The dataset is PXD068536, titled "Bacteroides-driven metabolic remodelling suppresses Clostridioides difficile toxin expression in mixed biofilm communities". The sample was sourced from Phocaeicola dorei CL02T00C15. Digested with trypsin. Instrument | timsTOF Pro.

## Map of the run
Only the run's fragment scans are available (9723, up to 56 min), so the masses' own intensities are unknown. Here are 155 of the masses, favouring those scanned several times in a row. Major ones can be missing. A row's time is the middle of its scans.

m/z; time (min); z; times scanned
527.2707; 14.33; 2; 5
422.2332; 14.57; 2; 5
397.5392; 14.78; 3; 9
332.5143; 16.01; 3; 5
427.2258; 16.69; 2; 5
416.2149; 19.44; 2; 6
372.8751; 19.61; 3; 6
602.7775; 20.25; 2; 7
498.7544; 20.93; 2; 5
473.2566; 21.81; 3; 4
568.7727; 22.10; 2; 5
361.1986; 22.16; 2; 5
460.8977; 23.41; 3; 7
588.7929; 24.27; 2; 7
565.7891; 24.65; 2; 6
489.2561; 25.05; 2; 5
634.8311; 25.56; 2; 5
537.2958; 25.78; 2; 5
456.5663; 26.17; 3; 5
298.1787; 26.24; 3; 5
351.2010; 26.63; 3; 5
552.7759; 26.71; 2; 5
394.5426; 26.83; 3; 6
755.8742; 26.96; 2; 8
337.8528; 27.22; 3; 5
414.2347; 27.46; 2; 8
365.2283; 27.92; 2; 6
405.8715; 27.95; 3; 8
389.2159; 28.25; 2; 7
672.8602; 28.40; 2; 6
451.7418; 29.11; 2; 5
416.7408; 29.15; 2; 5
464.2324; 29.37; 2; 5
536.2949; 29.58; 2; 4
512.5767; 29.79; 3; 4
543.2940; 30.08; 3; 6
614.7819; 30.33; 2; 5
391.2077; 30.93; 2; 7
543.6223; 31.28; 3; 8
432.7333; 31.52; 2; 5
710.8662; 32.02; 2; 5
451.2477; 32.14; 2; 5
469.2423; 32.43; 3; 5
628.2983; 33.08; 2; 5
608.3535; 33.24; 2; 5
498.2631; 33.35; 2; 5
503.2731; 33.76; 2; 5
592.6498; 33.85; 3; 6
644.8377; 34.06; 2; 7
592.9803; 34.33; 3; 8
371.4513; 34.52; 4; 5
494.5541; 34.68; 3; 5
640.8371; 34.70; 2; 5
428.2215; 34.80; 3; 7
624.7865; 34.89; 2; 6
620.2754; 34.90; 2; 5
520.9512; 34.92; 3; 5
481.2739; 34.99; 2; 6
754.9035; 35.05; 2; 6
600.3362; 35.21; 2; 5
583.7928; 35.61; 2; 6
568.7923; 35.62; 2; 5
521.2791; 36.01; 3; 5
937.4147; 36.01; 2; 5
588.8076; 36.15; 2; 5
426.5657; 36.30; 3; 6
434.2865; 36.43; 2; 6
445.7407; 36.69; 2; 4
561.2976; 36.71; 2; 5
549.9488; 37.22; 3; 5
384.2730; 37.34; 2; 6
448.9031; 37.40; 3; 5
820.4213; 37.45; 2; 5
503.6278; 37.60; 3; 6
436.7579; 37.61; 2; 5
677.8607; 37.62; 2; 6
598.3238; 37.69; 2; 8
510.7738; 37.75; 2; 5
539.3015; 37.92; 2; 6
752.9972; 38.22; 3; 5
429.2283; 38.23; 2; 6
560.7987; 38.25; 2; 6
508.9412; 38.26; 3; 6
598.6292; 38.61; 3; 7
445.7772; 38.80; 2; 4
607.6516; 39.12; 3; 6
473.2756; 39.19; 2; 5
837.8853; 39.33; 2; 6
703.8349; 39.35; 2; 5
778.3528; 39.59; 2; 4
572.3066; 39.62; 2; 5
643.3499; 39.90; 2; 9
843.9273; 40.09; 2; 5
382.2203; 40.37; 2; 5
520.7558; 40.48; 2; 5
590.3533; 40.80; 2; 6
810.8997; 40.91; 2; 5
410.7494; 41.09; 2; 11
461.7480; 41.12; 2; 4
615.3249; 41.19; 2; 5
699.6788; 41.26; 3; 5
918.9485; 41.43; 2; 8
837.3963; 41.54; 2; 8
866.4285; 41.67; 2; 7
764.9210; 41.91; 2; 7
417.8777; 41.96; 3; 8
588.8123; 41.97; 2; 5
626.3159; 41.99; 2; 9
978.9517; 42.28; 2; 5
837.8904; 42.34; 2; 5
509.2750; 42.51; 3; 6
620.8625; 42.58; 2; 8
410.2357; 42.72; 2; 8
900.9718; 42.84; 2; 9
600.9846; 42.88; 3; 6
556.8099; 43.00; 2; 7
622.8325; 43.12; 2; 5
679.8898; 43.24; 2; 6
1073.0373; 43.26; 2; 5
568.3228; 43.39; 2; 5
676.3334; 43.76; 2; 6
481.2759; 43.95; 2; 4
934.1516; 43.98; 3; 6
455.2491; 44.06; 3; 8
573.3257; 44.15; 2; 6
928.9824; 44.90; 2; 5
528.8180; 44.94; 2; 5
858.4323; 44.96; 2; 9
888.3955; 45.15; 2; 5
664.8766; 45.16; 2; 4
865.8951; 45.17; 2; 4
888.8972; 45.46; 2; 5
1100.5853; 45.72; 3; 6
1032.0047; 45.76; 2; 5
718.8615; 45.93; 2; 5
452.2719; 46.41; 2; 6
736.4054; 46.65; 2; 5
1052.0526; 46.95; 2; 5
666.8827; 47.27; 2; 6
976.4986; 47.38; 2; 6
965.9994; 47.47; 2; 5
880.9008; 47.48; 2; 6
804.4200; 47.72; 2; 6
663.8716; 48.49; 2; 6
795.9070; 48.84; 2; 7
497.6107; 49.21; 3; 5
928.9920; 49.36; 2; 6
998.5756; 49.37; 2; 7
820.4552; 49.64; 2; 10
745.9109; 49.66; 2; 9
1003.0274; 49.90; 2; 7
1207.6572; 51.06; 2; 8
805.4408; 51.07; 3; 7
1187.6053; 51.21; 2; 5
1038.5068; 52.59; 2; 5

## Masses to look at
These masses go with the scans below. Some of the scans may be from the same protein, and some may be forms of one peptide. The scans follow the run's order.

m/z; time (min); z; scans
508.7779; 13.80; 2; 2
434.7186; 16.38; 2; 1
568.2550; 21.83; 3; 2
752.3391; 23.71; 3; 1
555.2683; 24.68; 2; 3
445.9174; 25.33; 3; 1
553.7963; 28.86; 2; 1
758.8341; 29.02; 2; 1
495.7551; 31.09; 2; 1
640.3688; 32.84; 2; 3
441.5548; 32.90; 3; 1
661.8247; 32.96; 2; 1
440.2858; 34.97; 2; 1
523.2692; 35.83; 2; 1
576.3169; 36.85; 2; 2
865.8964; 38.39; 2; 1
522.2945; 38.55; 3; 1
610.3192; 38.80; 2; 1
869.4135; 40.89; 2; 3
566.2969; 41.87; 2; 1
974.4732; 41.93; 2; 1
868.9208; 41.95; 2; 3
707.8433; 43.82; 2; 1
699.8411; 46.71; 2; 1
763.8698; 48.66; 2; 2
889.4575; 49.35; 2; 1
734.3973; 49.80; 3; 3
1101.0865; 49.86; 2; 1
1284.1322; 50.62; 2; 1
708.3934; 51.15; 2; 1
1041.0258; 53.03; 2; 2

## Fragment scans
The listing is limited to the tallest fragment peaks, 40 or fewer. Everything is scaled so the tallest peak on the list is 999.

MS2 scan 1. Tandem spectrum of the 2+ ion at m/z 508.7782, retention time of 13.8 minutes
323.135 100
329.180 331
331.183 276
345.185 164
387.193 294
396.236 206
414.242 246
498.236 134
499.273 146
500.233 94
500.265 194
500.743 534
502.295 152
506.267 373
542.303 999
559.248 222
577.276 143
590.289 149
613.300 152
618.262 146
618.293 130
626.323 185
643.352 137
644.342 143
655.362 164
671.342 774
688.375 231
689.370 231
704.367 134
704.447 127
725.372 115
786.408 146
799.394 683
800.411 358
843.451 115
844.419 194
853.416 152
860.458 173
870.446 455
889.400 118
Best match: RGVTQEQAK
ID confidence: 0.99
Next best: none found
Protein: Capsule biosynthesis protein (E1I98_00435, A0A4R4GG98)
Annotation:
- b5, 542.303
- b6, 671.342
- b7, 799.394
- b8, 870.446
- y3-NH3, 329.180
- b4, 414.242
- b4-H2O, 396.236
- precursor-NH3 2+, 500.265
- y8, 860.458
- b8-NH3, 853.416
- y7-NH3, 786.408
- a6, 643.352
- y6, 704.367

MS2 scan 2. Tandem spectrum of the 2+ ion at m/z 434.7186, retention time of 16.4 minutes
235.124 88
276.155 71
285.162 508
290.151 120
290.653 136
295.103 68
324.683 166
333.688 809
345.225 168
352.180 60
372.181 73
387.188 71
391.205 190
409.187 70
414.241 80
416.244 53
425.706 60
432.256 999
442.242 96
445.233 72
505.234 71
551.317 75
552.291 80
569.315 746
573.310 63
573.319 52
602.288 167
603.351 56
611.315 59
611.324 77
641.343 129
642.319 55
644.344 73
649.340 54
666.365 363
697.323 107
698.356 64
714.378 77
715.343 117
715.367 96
Best match: SDPHSLGR
ID confidence: 0.99
Next best: none found
Protein: M13 family metallopeptidase (QNN11_06735, A0AA95HMT6)
Annotation:
- y4, 432.256
- y6 2+, 333.688
- y5, 569.315
- y5 2+, 285.162
- y6, 666.365
- y7 2+, 391.205
- y3, 345.225
- y6-H2O 2+, 324.683
- y5-NH3, 552.291
- y4-H2O, 414.241
- y5-H2O 2+, 276.155
- y6-NH3, 649.340

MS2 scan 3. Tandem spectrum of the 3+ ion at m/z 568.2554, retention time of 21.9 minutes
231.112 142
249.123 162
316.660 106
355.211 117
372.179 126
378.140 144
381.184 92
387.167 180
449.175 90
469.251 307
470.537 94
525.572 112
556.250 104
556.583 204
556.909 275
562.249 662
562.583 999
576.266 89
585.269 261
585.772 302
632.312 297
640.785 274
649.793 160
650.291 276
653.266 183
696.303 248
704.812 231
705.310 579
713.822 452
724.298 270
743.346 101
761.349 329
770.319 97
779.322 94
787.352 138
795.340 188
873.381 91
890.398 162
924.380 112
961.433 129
Best match: EFQEHAAEEYNHAK
ID confidence: 0.99
Next best: none found
Protein: Ferritin (KSU80_15680, A0AB35CD09)
Annotation:
- precursor-NH3 3+, 562.583
- precursor-H2O 3+, 562.249
- y12-NH3 2+, 705.310
- y12 2+, 713.822
- y6, 761.349
- y4, 469.251
- y10 2+ isotope, 585.772
- y5, 632.312
- y11-H2O 2+, 640.785
- b6-H2O, 724.298
- y10 2+, 585.269
- y12-H2O 2+, 704.812
- b7-H2O, 795.340
- b5-H2O, 653.266
- b3-H2O, 387.167
- y7, 890.398
- a2, 249.123
- y11 2+, 649.793
- y13 2+, 787.352
- y8, 961.433
- y6-H2O 2+, 372.179
- y3, 355.211
- b8-H2O, 924.380
- y5 2+, 316.660
- y6-H2O, 743.346
- b13-NH3 2+, 770.319
- y6 2+, 381.184
- y7-NH3, 873.381
- y10-H2O 2+, 576.266

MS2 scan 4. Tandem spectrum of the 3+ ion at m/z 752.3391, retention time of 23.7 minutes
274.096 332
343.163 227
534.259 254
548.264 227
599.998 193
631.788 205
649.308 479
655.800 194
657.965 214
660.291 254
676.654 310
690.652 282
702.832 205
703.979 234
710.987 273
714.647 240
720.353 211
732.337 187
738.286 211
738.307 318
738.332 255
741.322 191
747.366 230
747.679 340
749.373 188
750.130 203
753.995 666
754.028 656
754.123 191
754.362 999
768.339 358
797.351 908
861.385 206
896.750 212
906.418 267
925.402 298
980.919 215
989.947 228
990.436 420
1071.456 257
Best match: LYEQQNGSADKDAN[Deamidated]ATMQNR
ID confidence: 0.75
Next best: LYEQQN[Deamidated]GSADKDANATMQNR (confidence 0.10)
The site of the modification is ambiguous.
Protein: Capsule biosynthesis protein (E1I98_00435, A0A4R4GG98)
Annotation (top candidate):
- y15 2+, 797.351
- y5, 649.308
- b14 2+, 768.339
- y17 2+, 925.402
- y8, 906.418
- y19 2+, 1071.456
- b4, 534.259
- y18 3+, 660.291
- y19 3+, 714.647
- y18 2+, 989.947
- y4, 548.264
- y18-H2O 2+, 980.919
- y6, 720.353
- y16 2+, 861.385

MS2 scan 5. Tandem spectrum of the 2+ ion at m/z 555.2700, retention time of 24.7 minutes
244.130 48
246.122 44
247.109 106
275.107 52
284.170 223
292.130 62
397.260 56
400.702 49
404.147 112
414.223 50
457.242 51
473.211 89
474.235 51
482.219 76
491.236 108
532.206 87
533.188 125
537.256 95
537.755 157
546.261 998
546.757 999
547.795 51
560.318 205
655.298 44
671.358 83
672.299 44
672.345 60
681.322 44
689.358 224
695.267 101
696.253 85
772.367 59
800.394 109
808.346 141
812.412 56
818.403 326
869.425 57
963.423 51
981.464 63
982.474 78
Best match: QYEEYIHK
ID confidence: 0.99
Next best: none found
Protein: Peptidoglycan hydrolase (CE91St7_26300, A0A0K2HKC9)
Annotation:
- precursor-NH3 2+, 546.757
- precursor-H2O 2+, 546.261
- y6, 818.403
- y5, 689.358
- y2, 284.170
- y4, 560.318
- b6-H2O, 808.346
- b4-NH3, 533.188
- b3-NH3, 404.147
- y6-H2O, 800.394
- y7 2+, 491.236
- b5-H2O, 695.267
- b7-H2O 2+, 473.211
- b4-H2O, 532.206
- b5-NH3, 696.253
- y5-H2O, 671.358
- y7 isotope, 982.474
- b7 2+, 482.219
- y7, 981.464
- b2, 292.130
- y5-NH3, 672.345
- y3, 397.260
- b2-NH3, 275.107
- b7, 963.423
- y6-H2O 2+, 400.702

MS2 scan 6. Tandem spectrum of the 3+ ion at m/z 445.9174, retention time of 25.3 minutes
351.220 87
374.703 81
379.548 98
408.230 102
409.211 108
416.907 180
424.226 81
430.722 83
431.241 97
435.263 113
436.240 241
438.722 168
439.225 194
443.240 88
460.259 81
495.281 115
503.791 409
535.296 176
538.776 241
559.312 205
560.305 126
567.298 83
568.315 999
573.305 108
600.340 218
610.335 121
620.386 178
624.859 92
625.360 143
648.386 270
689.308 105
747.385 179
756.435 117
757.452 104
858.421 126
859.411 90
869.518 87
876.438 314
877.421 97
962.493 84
Best match: SLEHIRPENIK
ID confidence: 0.99
Next best: none found
Protein: SusC/RagA family TonB-linked outer membrane protein (FSA04_05910, A0A5C6LBG9)
Annotation:
- y9 2+, 568.315
- y8 2+, 503.791
- b9 2+, 538.776
- y5, 600.340
- y9-H2O 2+, 559.312
- y10 3+, 416.907
- y6, 756.435
- y8-NH3 2+, 495.281
- y7 2+, 435.263
- b7-H2O 2+, 408.230
- y10 2+, 624.859
- y7, 869.518
- b8, 962.493

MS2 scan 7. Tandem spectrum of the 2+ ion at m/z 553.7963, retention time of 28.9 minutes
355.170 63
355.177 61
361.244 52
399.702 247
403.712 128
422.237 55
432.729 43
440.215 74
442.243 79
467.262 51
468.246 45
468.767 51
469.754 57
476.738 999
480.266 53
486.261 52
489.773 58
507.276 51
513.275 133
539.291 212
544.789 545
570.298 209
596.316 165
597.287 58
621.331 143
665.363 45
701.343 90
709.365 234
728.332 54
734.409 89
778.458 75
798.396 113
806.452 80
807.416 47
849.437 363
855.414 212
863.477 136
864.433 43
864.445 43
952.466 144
Best match: EKDIEMTLK
ID confidence: 0.85
Next best: none found
Protein: Do family serine endopeptidase (QNN11_11035, A0AA95KYA0)
Annotation:
- precursor-H2O 2+, 544.789
- y7, 849.437
- y5, 621.331
- y6, 734.409
- b5-H2O, 597.287
- b6-H2O, 728.332
- y8-H2O 2+, 480.266
- y3, 361.244
- b4-H2O, 468.246

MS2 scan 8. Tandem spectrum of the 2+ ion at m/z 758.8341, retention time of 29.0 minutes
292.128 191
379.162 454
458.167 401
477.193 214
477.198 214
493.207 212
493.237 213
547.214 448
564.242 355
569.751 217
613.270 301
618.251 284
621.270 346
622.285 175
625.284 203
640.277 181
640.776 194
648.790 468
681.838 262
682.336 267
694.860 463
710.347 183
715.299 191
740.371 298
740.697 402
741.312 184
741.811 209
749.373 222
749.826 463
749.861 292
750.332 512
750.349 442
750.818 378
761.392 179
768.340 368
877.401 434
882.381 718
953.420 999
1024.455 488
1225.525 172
Best match: GYASNAANFEDTEK
ID confidence: 0.99
Next best: none found
Protein: 3-oxoacyl-[acyl-carrier-protein] reductase (fabG, A0A076IUR5)
Annotation:
- y8, 953.420
- y7, 882.381
- precursor-H2O 2+ isotope, 750.332
- y9, 1024.455
- y12 2+, 648.790
- precursor-H2O 2+, 749.826
- b4, 379.162
- b6-NH3, 547.214
- y6, 768.340
- b6, 564.242
- y5, 621.270
- y11 2+, 613.270
- b7-NH3, 618.251
- y10 2+, 569.751
- b5, 493.207
- y12-NH3 2+ isotope, 640.776
- b3, 292.128
- y12-NH3 2+, 640.277
- y11, 1225.525

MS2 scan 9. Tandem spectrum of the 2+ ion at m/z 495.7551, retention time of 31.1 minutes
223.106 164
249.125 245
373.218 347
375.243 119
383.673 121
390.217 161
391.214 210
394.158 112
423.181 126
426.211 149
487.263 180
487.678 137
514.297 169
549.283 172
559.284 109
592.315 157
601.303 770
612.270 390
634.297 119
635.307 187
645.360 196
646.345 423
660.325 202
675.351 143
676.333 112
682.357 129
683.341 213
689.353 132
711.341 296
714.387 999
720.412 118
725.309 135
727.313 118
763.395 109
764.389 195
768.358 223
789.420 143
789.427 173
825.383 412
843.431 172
Best match: FELNNPTR
ID confidence: 0.99
Next best: none found
Protein: RagB/SusD family nutrient uptake outer membrane protein (QNN11_20065, A0AA95HN50)
Annotation:
- y6, 714.387
- y5, 601.303
- y3, 373.218
- a2, 249.125
- y4, 487.263
- y7, 843.431

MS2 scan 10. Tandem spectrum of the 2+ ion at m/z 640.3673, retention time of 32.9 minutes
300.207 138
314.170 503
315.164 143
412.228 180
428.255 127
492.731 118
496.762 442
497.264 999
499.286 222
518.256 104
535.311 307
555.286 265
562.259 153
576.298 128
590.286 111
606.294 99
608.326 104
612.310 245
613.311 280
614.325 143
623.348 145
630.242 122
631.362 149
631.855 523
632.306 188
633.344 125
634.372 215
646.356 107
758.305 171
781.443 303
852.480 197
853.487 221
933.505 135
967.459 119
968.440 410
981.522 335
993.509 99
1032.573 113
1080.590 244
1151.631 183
Best match: KAVEAFVSTVTK
ID confidence: 0.99
Next best: none found
Protein: HU family DNA-binding protein (FSA04_01800, A0A5C6K218)
Annotation:
- precursor-NH3 2+, 631.855
- y9, 981.522
- y5, 535.311
- y7, 781.443
- y10, 1080.590
- b5, 499.286
- y6, 634.372
- y8, 852.480
- y11, 1151.631
- precursor-H2O 2+, 631.362
- b6-NH3 2+, 315.164
- b9, 933.505
- b4, 428.255
- b10, 1032.573
- b6, 646.356

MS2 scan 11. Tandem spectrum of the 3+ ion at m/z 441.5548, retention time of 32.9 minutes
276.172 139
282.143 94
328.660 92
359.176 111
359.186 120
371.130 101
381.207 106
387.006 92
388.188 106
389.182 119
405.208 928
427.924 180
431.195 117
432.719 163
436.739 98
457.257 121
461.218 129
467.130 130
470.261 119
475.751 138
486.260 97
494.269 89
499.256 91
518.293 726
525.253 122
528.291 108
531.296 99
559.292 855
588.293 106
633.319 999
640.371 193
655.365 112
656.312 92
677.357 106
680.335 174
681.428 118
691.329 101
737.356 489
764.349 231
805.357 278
Best match: KMEAVMDIETR
ID confidence: 0.99
Next best: none found
Protein: M13 family metallopeptidase (QNN11_06735, A0AA95HMT6)
Annotation:
- y5, 633.319
- y3, 405.208
- b5, 559.292
- y4, 518.293
- b7, 805.357
- y6, 764.349
- b3, 389.182
- internal-MEAV, 431.195
- y3-NH3, 388.188
- a5, 531.296

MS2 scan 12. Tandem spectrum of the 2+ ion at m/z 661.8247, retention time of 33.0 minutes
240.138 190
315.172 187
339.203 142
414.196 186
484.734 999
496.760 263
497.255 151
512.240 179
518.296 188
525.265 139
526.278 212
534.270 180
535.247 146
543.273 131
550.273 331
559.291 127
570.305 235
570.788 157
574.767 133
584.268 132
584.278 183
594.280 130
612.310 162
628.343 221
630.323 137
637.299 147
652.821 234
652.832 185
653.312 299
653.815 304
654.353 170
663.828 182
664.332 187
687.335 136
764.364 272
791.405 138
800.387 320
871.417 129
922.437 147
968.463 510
The same neutral mass as scan 11, at another charge and at about the same time. Shared peaks include scan 11's b5, y4 and y6.
Best match: KMEAVMDIETR
ID confidence: 0.90
Next best: none found
Protein: M13 family metallopeptidase (QNN11_06735, A0AA95HMT6)
Annotation:
- precursor-NH3 2+ isotope, 653.815
- precursor-NH3 2+, 653.312
- y6, 764.364
- precursor-H2O 2+, 652.821
- y4, 518.296
- b10 2+, 574.767
- b5, 559.291

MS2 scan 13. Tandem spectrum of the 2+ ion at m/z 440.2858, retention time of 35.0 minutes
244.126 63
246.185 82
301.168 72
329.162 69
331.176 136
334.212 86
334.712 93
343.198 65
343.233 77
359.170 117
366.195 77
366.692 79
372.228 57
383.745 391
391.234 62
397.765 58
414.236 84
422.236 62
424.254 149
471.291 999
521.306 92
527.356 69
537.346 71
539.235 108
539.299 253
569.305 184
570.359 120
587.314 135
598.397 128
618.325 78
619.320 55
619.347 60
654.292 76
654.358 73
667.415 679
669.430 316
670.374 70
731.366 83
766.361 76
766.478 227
Best match: LPAALAPVK
ID confidence: 0.99
Next best: none found
Protein: Glycine--tRNA ligase (glyQS, A0AAX2R7P1)
Annotation:
- y8 2+, 383.745
- y7, 669.430
- y8, 766.478
- internal-PAALA, 424.254
- y6, 598.397
- internal-PAALAP, 521.306
- y2, 246.185
- y3, 343.233
- b6, 537.346
- y5, 527.356

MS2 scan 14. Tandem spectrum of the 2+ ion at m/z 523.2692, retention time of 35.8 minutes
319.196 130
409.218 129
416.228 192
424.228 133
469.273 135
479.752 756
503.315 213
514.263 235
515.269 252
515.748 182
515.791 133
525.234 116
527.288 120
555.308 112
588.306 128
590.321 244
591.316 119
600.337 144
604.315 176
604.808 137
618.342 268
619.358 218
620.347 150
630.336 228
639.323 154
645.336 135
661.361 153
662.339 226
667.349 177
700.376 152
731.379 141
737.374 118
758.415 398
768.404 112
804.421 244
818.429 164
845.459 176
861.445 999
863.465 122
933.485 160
Best match: SPGWDAITAK
ID confidence: 0.99
Next best: none found
Protein: DUF4292 domain-containing protein (FSA04_17810, A0A5C6KYY8)
Annotation:
- y8, 861.445
- y9 2+, 479.752
- y6, 618.342
- y7, 804.421
- precursor-H2O 2+, 514.263
- y5, 503.315
- y6-H2O, 600.337
- y3, 319.196

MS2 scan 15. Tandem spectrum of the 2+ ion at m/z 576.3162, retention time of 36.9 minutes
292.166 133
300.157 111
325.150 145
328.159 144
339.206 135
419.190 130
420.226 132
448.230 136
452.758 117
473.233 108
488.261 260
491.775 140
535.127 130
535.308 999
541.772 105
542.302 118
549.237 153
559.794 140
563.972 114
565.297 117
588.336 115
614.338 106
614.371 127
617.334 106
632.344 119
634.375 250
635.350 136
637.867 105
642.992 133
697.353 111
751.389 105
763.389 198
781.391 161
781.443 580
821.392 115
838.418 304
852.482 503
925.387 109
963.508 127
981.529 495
Relative to scan 10, this peptide measures about 128.10 Da lighter. Shared peaks include scan 10's y5, y6, y7, y8 and y9. Shifted by that mass: scan 10's b4 to 300.157 (b3 here).
Best match: AVEAFVSTVTK
ID confidence: 0.99
Next best: none found
Protein: HU family DNA-binding protein (FSA04_01800, A0A5C6K218)
Annotation:
- y5, 535.308
- y7, 781.443
- y8, 852.482
- y9, 981.529
- y6, 634.375
- y9-H2O, 963.508
- b3, 300.157
- b6, 617.334

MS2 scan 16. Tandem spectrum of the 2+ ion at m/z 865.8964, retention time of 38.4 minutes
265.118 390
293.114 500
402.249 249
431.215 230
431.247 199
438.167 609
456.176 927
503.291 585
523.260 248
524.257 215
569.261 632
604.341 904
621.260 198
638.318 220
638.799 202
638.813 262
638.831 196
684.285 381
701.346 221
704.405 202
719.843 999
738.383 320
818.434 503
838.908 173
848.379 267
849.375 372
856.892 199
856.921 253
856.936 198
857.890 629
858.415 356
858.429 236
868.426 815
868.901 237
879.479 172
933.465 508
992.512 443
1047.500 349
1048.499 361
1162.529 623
Best match: EYYLDNDDVTTNIR
ID confidence: 0.99
Next best: none found
Protein: M13 family metallopeptidase (QNN11_06735, A0AA95HMT6)
Annotation:
- y12 2+, 719.843
- b3, 456.176
- y5, 604.341
- b4, 569.261
- y10, 1162.529
- b3-H2O, 438.167
- y4, 503.291
- y8, 933.465
- y7, 818.434
- b2, 293.114
- a2, 265.118
- b5, 684.285
- y9 isotope, 1048.499
- y9, 1047.500
- y3, 402.249
- y11 2+, 638.318
- y9 2+, 524.257
- precursor-H2O 2+, 856.892

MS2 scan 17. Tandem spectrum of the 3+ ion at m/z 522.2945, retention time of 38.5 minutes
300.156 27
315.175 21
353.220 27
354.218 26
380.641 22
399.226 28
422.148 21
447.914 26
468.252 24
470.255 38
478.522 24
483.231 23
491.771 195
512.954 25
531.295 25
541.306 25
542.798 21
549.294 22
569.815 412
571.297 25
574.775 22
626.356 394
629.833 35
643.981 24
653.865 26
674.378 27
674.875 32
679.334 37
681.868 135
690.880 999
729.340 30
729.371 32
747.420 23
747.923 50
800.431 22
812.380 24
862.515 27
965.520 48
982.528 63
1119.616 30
Best match: AIELGVPRPELQDK
ID confidence: 0.99
Next best: none found
Protein: Tetratricopeptide repeat protein (F2Z07_05060, A0A5C6KP07)
Annotation:
- y12 2+, 690.880
- y10 2+, 569.815
- y11 2+, 626.356
- y8 2+, 491.771
- y12-H2O 2+, 681.868
- y8, 982.528
- y8-NH3, 965.520
- y6, 729.371
- internal-ELGV, 399.226
- internal-ELG, 300.156
- y9 2+, 541.306
- y13 2+, 747.420

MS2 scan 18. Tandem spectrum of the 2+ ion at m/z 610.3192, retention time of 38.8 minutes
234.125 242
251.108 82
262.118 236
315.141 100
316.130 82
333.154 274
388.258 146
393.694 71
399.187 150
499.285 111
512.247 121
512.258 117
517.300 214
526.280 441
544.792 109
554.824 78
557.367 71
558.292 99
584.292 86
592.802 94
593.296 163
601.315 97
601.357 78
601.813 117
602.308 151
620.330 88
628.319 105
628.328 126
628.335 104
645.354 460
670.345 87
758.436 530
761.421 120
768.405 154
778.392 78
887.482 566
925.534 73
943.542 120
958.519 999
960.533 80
Best match: NFAELQEGLAK
ID confidence: 0.99
Next best: none found
Protein: Do family serine endopeptidase (QNN11_11035, A0AA95KYA0)
Annotation:
- y9, 958.519
- y8, 887.482
- y7, 758.436
- y6, 645.354
- b3, 333.154
- a2, 234.125
- b2, 262.118
- y5, 517.300
- y4, 388.258
- y6-NH3, 628.328
- precursor-H2O 2+ isotope, 601.813
- y5-H2O, 499.285
- b3-H2O, 315.141
- precursor-H2O 2+, 601.315
- b3-NH3, 316.130

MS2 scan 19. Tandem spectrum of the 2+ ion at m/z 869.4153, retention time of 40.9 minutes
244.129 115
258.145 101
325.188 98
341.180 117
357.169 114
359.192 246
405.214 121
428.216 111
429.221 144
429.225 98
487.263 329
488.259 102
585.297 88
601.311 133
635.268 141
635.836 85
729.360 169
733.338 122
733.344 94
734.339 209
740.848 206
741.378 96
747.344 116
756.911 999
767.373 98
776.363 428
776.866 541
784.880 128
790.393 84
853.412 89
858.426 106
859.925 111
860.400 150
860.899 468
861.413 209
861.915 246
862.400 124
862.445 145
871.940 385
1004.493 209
Best match: SVAFN[Deamidated]DVFQQNPNTR
ID confidence: 0.95
Next best: none found
Protein: Do family serine endopeptidase (QNN11_11035, A0AA95KYA0)
Annotation:
- y13 2+ isotope, 776.866
- precursor-NH3 2+, 860.899
- y13 2+, 776.363
- y4, 487.263
- b7, 734.339
- y8, 1004.493
- y12 2+, 740.848
- y6, 729.360
- precursor-H2O 2+, 860.400
- y7 2+, 429.221
- b6, 635.268
- y5, 601.311
- b4, 405.214
- b3, 258.145

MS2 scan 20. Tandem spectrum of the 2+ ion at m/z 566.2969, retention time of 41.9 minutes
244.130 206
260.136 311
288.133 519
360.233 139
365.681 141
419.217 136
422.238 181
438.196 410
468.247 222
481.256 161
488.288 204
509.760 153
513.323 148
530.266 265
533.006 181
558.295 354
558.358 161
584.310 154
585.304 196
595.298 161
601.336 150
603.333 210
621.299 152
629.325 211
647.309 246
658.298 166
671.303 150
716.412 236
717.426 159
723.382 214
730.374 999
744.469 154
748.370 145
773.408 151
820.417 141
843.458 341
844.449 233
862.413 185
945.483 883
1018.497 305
Best match: SVNDLEDVLK
ID confidence: 0.90
Next best: none found
Protein: Do family serine endopeptidase (QNN11_11035, A0AA95KYA0)
Annotation:
- y8, 945.483
- y6, 716.412
- y5, 603.333
- b6, 658.298

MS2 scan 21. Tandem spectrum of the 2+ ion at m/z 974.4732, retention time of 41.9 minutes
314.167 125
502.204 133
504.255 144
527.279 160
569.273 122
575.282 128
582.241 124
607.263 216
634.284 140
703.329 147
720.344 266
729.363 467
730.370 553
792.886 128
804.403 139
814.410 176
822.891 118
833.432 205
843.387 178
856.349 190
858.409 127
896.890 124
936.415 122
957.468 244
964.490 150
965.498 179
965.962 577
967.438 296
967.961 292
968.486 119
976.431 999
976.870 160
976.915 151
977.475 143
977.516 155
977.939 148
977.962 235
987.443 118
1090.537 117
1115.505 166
Best match: IDYNTLLQEEPGNNTAR
ID confidence: 0.90
Next best: none found
Protein: Tetratricopeptide repeat protein (F2Z07_05060, A0A5C6KP07)
Annotation:
- precursor-NH3 2+, 965.962
- y7, 729.363
- b6, 720.344
- b5, 607.263
- b7, 833.432
- y10, 1115.505
- b6-NH3, 703.329
- y5, 575.282
- y8, 858.409
- y9, 987.443
- b9, 1090.537

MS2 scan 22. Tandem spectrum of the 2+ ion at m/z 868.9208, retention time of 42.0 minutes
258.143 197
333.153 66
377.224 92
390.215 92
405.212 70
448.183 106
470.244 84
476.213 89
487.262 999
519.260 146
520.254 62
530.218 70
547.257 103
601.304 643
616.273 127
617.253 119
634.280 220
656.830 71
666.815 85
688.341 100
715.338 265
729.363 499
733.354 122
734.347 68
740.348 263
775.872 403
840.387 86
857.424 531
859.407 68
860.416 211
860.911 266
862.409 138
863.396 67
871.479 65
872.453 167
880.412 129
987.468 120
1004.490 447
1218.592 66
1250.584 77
Against scan 19, this peptide measures about 0.99 Da lighter. Recurring here: that scan's b3, b4, y4, y5, y6 and y8. Shifted by that mass, divided by the ion's charge: that scan's b6 to 634.280, b7 to 733.354, y12 2+ to 740.348, y13 2+ to 775.872.
Best match: SVAFNDVFQQNPNTR
ID confidence: 0.99
Next best: none found
Protein: Do family serine endopeptidase (QNN11_11035, A0AA95KYA0)
Annotation:
- y4, 487.262
- y5, 601.304
- y7, 857.424
- y6, 729.363
- y8, 1004.490
- y13 2+, 775.872
- precursor-NH3 2+ isotope, 860.911
- b7-H2O, 715.338
- y12 2+, 740.348
- b6, 634.280
- precursor-NH3 2+, 860.416
- b3, 258.143
- b5, 519.260
- b8-H2O, 862.409
- b8, 880.412
- b6-H2O, 616.273
- b7, 733.354
- y8-NH3, 987.468
- b6-NH3, 617.253
- internal-AFND, 448.183
- y3, 390.215
- internal-FNDV, 476.213
- y7-NH3, 840.387
- y11 2+, 666.815
- y4-NH3, 470.244
- b11, 1250.584
- b4, 405.212
- b8-NH3, 863.396
- y10, 1218.592
- internal-AFN, 333.153

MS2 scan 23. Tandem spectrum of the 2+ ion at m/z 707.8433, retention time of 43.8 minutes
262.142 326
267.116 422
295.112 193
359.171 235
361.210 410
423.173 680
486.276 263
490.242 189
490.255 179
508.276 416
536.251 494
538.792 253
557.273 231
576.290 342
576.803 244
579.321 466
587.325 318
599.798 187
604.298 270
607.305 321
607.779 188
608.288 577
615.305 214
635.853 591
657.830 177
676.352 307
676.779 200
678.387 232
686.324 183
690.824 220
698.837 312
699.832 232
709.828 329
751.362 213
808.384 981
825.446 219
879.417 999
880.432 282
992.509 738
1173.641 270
Best match: M[Oxidation]FQLAGFDEAAAK
ID confidence: 0.99
Next best: none found
Protein: M13 family metallopeptidase (QNN11_06735, A0AA95HMT6)
Annotation:
- y9, 879.417
- y8, 808.384
- y10, 992.509
- b3, 423.173
- b4, 536.251
- a2, 267.116
- precursor-H2O 2+, 698.837
- y6, 604.298
- b3-CH4SO, 359.171
- y7, 751.362
- b2, 295.112

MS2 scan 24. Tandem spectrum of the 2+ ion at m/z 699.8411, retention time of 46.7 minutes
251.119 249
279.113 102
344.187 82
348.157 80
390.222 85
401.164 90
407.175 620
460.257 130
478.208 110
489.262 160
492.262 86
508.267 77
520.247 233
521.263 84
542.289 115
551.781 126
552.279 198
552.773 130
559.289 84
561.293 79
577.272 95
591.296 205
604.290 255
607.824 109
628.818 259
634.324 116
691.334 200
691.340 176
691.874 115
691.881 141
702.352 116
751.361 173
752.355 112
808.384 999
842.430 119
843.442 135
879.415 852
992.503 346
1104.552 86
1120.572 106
Relative to scan 23, this peptide measures about 16.00 Da lighter. The peaks in common include that scan's y6, y7, y8, y9 and y10. Moved by the same mass: that scan's b2 to 279.113, b3 to 407.175.
Best match: MFQLAGFDEAAAK
ID confidence: 0.99
Next best: none found
Protein: M13 family metallopeptidase (QNN11_06735, A0AA95HMT6)
Annotation:
- y8, 808.384
- y9, 879.415
- b3, 407.175
- y10, 992.503
- y6, 604.290
- a2, 251.119
- b5, 591.296
- precursor-NH3 2+, 691.334
- y11-NH3 2+, 552.279
- y7, 751.361
- y5, 489.262
- internal-FQLA, 460.257
- y11-H2O 2+, 551.781
- y12 2+, 634.324
- y11, 1120.572
- b2, 279.113

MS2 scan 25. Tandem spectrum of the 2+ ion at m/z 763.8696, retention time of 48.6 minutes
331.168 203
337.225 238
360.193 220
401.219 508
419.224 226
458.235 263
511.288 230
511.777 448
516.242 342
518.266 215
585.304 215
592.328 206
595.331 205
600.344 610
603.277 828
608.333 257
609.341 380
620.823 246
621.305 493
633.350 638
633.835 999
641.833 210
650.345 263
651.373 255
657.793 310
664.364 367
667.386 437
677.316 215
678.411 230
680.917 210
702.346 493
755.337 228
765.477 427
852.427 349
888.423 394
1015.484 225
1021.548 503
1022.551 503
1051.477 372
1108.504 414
Best match: ATVFGYWVSDPER
ID confidence: 0.99
Next best: none found
Protein: Glucose-1-phosphate thymidylyltransferase (rfbA, A0A5C6KRR6)
Annotation:
- y5, 603.277
- y3, 401.219
- b6-H2O, 621.305
- y6, 702.346
- y9, 1108.504
- y7, 888.423
- y8, 1051.477
- y4, 516.242
- b5-H2O, 458.235
- b4, 419.224

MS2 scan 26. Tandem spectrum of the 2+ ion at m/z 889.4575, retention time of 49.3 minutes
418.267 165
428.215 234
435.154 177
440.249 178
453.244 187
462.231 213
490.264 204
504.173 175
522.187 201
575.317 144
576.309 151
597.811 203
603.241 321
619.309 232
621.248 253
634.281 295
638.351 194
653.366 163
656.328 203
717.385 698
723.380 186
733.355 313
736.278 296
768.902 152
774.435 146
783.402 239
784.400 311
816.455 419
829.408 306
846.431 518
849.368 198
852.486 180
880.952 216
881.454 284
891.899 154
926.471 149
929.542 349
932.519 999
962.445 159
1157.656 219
Best match: DDFGSVDILVNNAGITK
ID confidence: 0.99
Next best: none found
Protein: 3-oxoacyl-[acyl-carrier-protein] reductase (fabG, A0A076IUR5)
Annotation:
- y7, 717.385
- y8, 816.455
- y9, 929.542
- b6-H2O, 603.241
- b7, 736.278
- precursor-NH3 2+ isotope, 881.454
- b6, 621.248
- y11, 1157.656
- precursor-NH3 2+, 880.952
- b5, 522.187
- b8, 849.368
- b4, 435.154
- b5-H2O, 504.173
- y4, 418.267
- b9, 962.445
- y15 2+, 774.435

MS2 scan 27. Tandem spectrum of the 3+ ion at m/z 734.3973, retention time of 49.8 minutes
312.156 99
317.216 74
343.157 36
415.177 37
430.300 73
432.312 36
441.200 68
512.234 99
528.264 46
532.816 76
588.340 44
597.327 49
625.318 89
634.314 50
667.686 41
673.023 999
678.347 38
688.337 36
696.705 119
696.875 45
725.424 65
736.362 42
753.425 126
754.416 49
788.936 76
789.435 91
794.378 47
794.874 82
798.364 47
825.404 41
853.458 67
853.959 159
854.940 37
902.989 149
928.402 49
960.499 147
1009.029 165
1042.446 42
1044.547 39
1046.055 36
Best match: IAPDVEALAEEYKDQVIIGK
ID confidence: 0.99
Next best: none found
Protein: Thioredoxin (trxA, A0A076IT73)
Annotation:
- y18 3+, 673.023
- y18 2+, 1009.029
- y16 2+, 902.989
- y17 2+, 960.499
- y13 2+, 753.425
- y19 3+, 696.705
- internal-PDVEA, 512.234
- internal-PDV, 312.156
- y14 2+ isotope, 789.435
- b6, 625.318
- y14 2+, 788.936
- y3, 317.216
- y4, 430.300
- internal-PDVE, 441.200
- y15 2+, 853.458
- a6, 597.327
- y12 2+, 696.875
- y19 2+, 1044.547
- b7-H2O, 678.347

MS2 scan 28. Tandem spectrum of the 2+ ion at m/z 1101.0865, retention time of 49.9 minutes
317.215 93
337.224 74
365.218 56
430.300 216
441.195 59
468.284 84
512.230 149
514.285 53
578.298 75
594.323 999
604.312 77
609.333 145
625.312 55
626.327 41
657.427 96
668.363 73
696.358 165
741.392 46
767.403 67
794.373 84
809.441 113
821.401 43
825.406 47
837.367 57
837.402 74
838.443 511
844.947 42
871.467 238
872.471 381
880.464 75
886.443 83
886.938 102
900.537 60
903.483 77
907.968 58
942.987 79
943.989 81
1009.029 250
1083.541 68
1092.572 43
The same neutral mass as scan 27, in a different charge state and at about the same time. The peaks in common include scan 27's b6, y3, y4 and y18 2+.
Best match: IAPDVEALAEEYKDQVIIGK
ID confidence: 0.90
Next best: none found
Protein: Thioredoxin (trxA, A0A076IT73)
Annotation:
- y18 2+, 1009.029
- y4, 430.300
- b7, 696.358
- internal-PDVEA, 512.230
- b8, 809.441
- b16 2+ isotope, 886.938
- y6, 657.427
- y3, 317.215
- b16 2+, 886.443
- b17 2+, 942.987
- b9, 880.464
- a7, 668.363
- y8, 900.537
- internal-PDVE, 441.195
- b6, 625.312
- precursor-NH3 2+, 1092.572
- y15-NH3 2+, 844.947

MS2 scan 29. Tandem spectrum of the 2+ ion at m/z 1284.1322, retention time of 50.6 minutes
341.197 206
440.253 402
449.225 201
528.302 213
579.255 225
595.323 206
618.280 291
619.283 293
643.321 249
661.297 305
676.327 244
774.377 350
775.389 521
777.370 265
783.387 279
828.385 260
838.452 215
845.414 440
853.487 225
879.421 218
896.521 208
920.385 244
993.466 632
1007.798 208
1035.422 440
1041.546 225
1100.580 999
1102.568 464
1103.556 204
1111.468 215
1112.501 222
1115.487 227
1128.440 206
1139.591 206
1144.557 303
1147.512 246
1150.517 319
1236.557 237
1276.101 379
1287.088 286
Best match: FAAEGANIAFTDLVIDENGQNTEK
ID confidence: 0.60
Next best: none found
Protein: 3-oxoacyl-[acyl-carrier-protein] reductase (fabG, A0A076IUR5), if the peptide is right
Annotation:
- b9, 845.414
- b8, 774.377
- b7, 661.297
- b9-NH3, 828.385
- y10, 1147.512
- y6, 676.327

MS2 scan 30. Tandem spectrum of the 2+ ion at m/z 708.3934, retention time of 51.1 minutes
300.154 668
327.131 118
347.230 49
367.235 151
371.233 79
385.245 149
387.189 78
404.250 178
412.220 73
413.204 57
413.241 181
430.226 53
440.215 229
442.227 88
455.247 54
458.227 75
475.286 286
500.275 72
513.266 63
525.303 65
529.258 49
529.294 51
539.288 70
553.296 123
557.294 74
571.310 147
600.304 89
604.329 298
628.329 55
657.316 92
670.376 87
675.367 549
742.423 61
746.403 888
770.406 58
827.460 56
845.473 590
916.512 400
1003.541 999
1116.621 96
Best match: ADLISAVAAEAGLSK
ID confidence: 0.99
Next best: none found
Protein: HU family DNA-binding protein (FSA04_01800, A0A5C6K218)
Annotation:
- y11, 1003.541
- y8, 746.403
- b3, 300.154
- y9, 845.473
- y7, 675.367
- y10, 916.512
- y6, 604.329
- y5, 475.286
- b4, 413.241
- y4, 404.250
- a4, 385.245
- b6, 571.310
- b6-H2O, 553.296
- y12, 1116.621
- b7, 670.376
- b5, 500.275
- y9-H2O, 827.460
- y3, 347.230

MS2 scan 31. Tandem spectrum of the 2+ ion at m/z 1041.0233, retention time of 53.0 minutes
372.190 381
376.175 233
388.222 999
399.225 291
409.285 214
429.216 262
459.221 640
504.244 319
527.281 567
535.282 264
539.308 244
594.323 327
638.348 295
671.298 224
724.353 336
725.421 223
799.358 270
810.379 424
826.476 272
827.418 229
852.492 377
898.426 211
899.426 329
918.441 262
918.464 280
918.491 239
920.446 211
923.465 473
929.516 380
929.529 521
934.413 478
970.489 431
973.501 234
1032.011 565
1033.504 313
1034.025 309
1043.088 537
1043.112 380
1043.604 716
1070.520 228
Best match: AATQSPDQVLFLSGMFPSGK
ID confidence: 0.99
Next best: none found
Protein: Do family serine endopeptidase (QNN11_11035, A0AA95KYA0)
Annotation:
- y4, 388.222
- b5, 459.221
- precursor-H2O 2+, 1032.011
- y9, 923.465
- y8, 810.379
- b4, 372.190
- b8, 799.358
- y5, 535.282
- y10, 1070.520
- b7, 671.298
- b9, 898.426

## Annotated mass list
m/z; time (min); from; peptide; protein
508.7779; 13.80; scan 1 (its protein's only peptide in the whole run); RGVTQEQAK; Capsule biosynthesis protein (A0A4R4GG98) (rests on one peptide)
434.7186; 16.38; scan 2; SDPHSLGR; M13 family metallopeptidase (A0AA95HMT6)
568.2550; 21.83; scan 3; EFQEHAAEEYNHAK; Ferritin (A0AB35CD09)
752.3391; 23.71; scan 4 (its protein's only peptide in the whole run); LYEQQNGSADKDAN[Deamidated]ATMQNR (site uncertain); Capsule biosynthesis protein (A0A4R4GG98) (rests on one peptide)
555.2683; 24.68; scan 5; QYEEYIHK; Peptidoglycan hydrolase (A0A0K2HKC9)
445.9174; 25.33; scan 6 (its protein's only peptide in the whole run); SLEHIRPENIK; SusC/RagA family TonB-linked outer membrane protein (A0A5C6LBG9) (rests on one peptide)
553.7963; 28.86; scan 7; EKDIEMTLK; Do family serine endopeptidase (A0AA95KYA0)
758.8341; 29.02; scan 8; GYASNAANFEDTEK; fabG
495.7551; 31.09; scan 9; FELNNPTR; RagB/SusD family nutrient uptake outer membrane protein (A0AA95HN50)
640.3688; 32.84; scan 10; KAVEAFVSTVTK; HU family DNA-binding protein (A0A5C6K218)
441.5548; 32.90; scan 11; KMEAVMDIETR; M13 family metallopeptidase (A0AA95HMT6)
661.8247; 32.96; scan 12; KMEAVMDIETR; M13 family metallopeptidase (A0AA95HMT6)
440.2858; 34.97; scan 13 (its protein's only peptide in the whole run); LPAALAPVK; glyQS (rests on one peptide)
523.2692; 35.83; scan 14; SPGWDAITAK; DUF4292 domain-containing protein (A0A5C6KYY8)
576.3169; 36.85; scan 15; AVEAFVSTVTK; HU family DNA-binding protein (A0A5C6K218)
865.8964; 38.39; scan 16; EYYLDNDDVTTNIR; M13 family metallopeptidase (A0AA95HMT6)
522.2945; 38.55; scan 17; AIELGVPRPELQDK; Tetratricopeptide repeat protein (A0A5C6KP07)
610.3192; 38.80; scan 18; NFAELQEGLAK; Do family serine endopeptidase (A0AA95KYA0)
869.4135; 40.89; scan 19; SVAFN[Deamidated]DVFQQNPNTR; Do family serine endopeptidase (A0AA95KYA0)
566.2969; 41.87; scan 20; SVNDLEDVLK; Do family serine endopeptidase (A0AA95KYA0)
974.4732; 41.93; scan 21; IDYNTLLQEEPGNNTAR; Tetratricopeptide repeat protein (A0A5C6KP07)
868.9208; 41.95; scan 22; SVAFNDVFQQNPNTR; Do family serine endopeptidase (A0AA95KYA0)
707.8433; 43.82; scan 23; M[Oxidation]FQLAGFDEAAAK; M13 family metallopeptidase (A0AA95HMT6)
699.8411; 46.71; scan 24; MFQLAGFDEAAAK; M13 family metallopeptidase (A0AA95HMT6)
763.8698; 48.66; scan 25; ATVFGYWVSDPER; rfbA
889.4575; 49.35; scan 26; DDFGSVDILVNNAGITK; fabG
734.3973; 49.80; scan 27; IAPDVEALAEEYKDQVIIGK; trxA
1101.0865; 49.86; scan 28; IAPDVEALAEEYKDQVIIGK; trxA
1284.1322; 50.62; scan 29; FAAEGANIAFTDLVIDENGQNTEK (uncertain); fabG, if the peptide is right
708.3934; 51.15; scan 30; ADLISAVAAEAGLSK; HU family DNA-binding protein (A0A5C6K218)
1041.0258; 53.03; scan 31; AATQSPDQVLFLSGMFPSGK; Do family serine endopeptidase (A0AA95KYA0)

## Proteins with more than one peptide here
- Scans 1 and 4: 2 peptides of Capsule biosynthesis protein (E1I98_00435, A0A4R4GG98). These scans cover residues 54-62 and 67-86 of its 830 residues.
- Scans 2, 11, 12, 16, 23 and 24: 4 peptides of M13 family metallopeptidase (QNN11_06735, A0AA95HMT6). These scans cover residues 185-198, 208-220, 222-232 and 635-642 of its 678 residues.
- Scans 7, 18, 19, 20, 22 and 31: 5 peptides of Do family serine endopeptidase (QNN11_11035, A0AA95KYA0). These scans cover residues 37-51, 363-373, 390-398 and 467-496 of its 507 residues.
- Scans 8 and 26: 2 peptides of 3-oxoacyl-[acyl-carrier-protein] reductase (fabG, A0A076IUR5). These scans cover residues 60-73 and 80-96 of its 248 residues. Scan 29 may belong here too.
- Scans 10, 15 and 30: 3 peptides of HU family DNA-binding protein (FSA04_01800, A0A5C6K218). These scans cover residues 4-18 and 23-34 of its 90 residues.
- Scans 17 and 21: 2 peptides of Tetratricopeptide repeat protein (F2Z07_05060, A0A5C6KP07). These scans cover residues 159-175 and 266-279 of its 284 residues.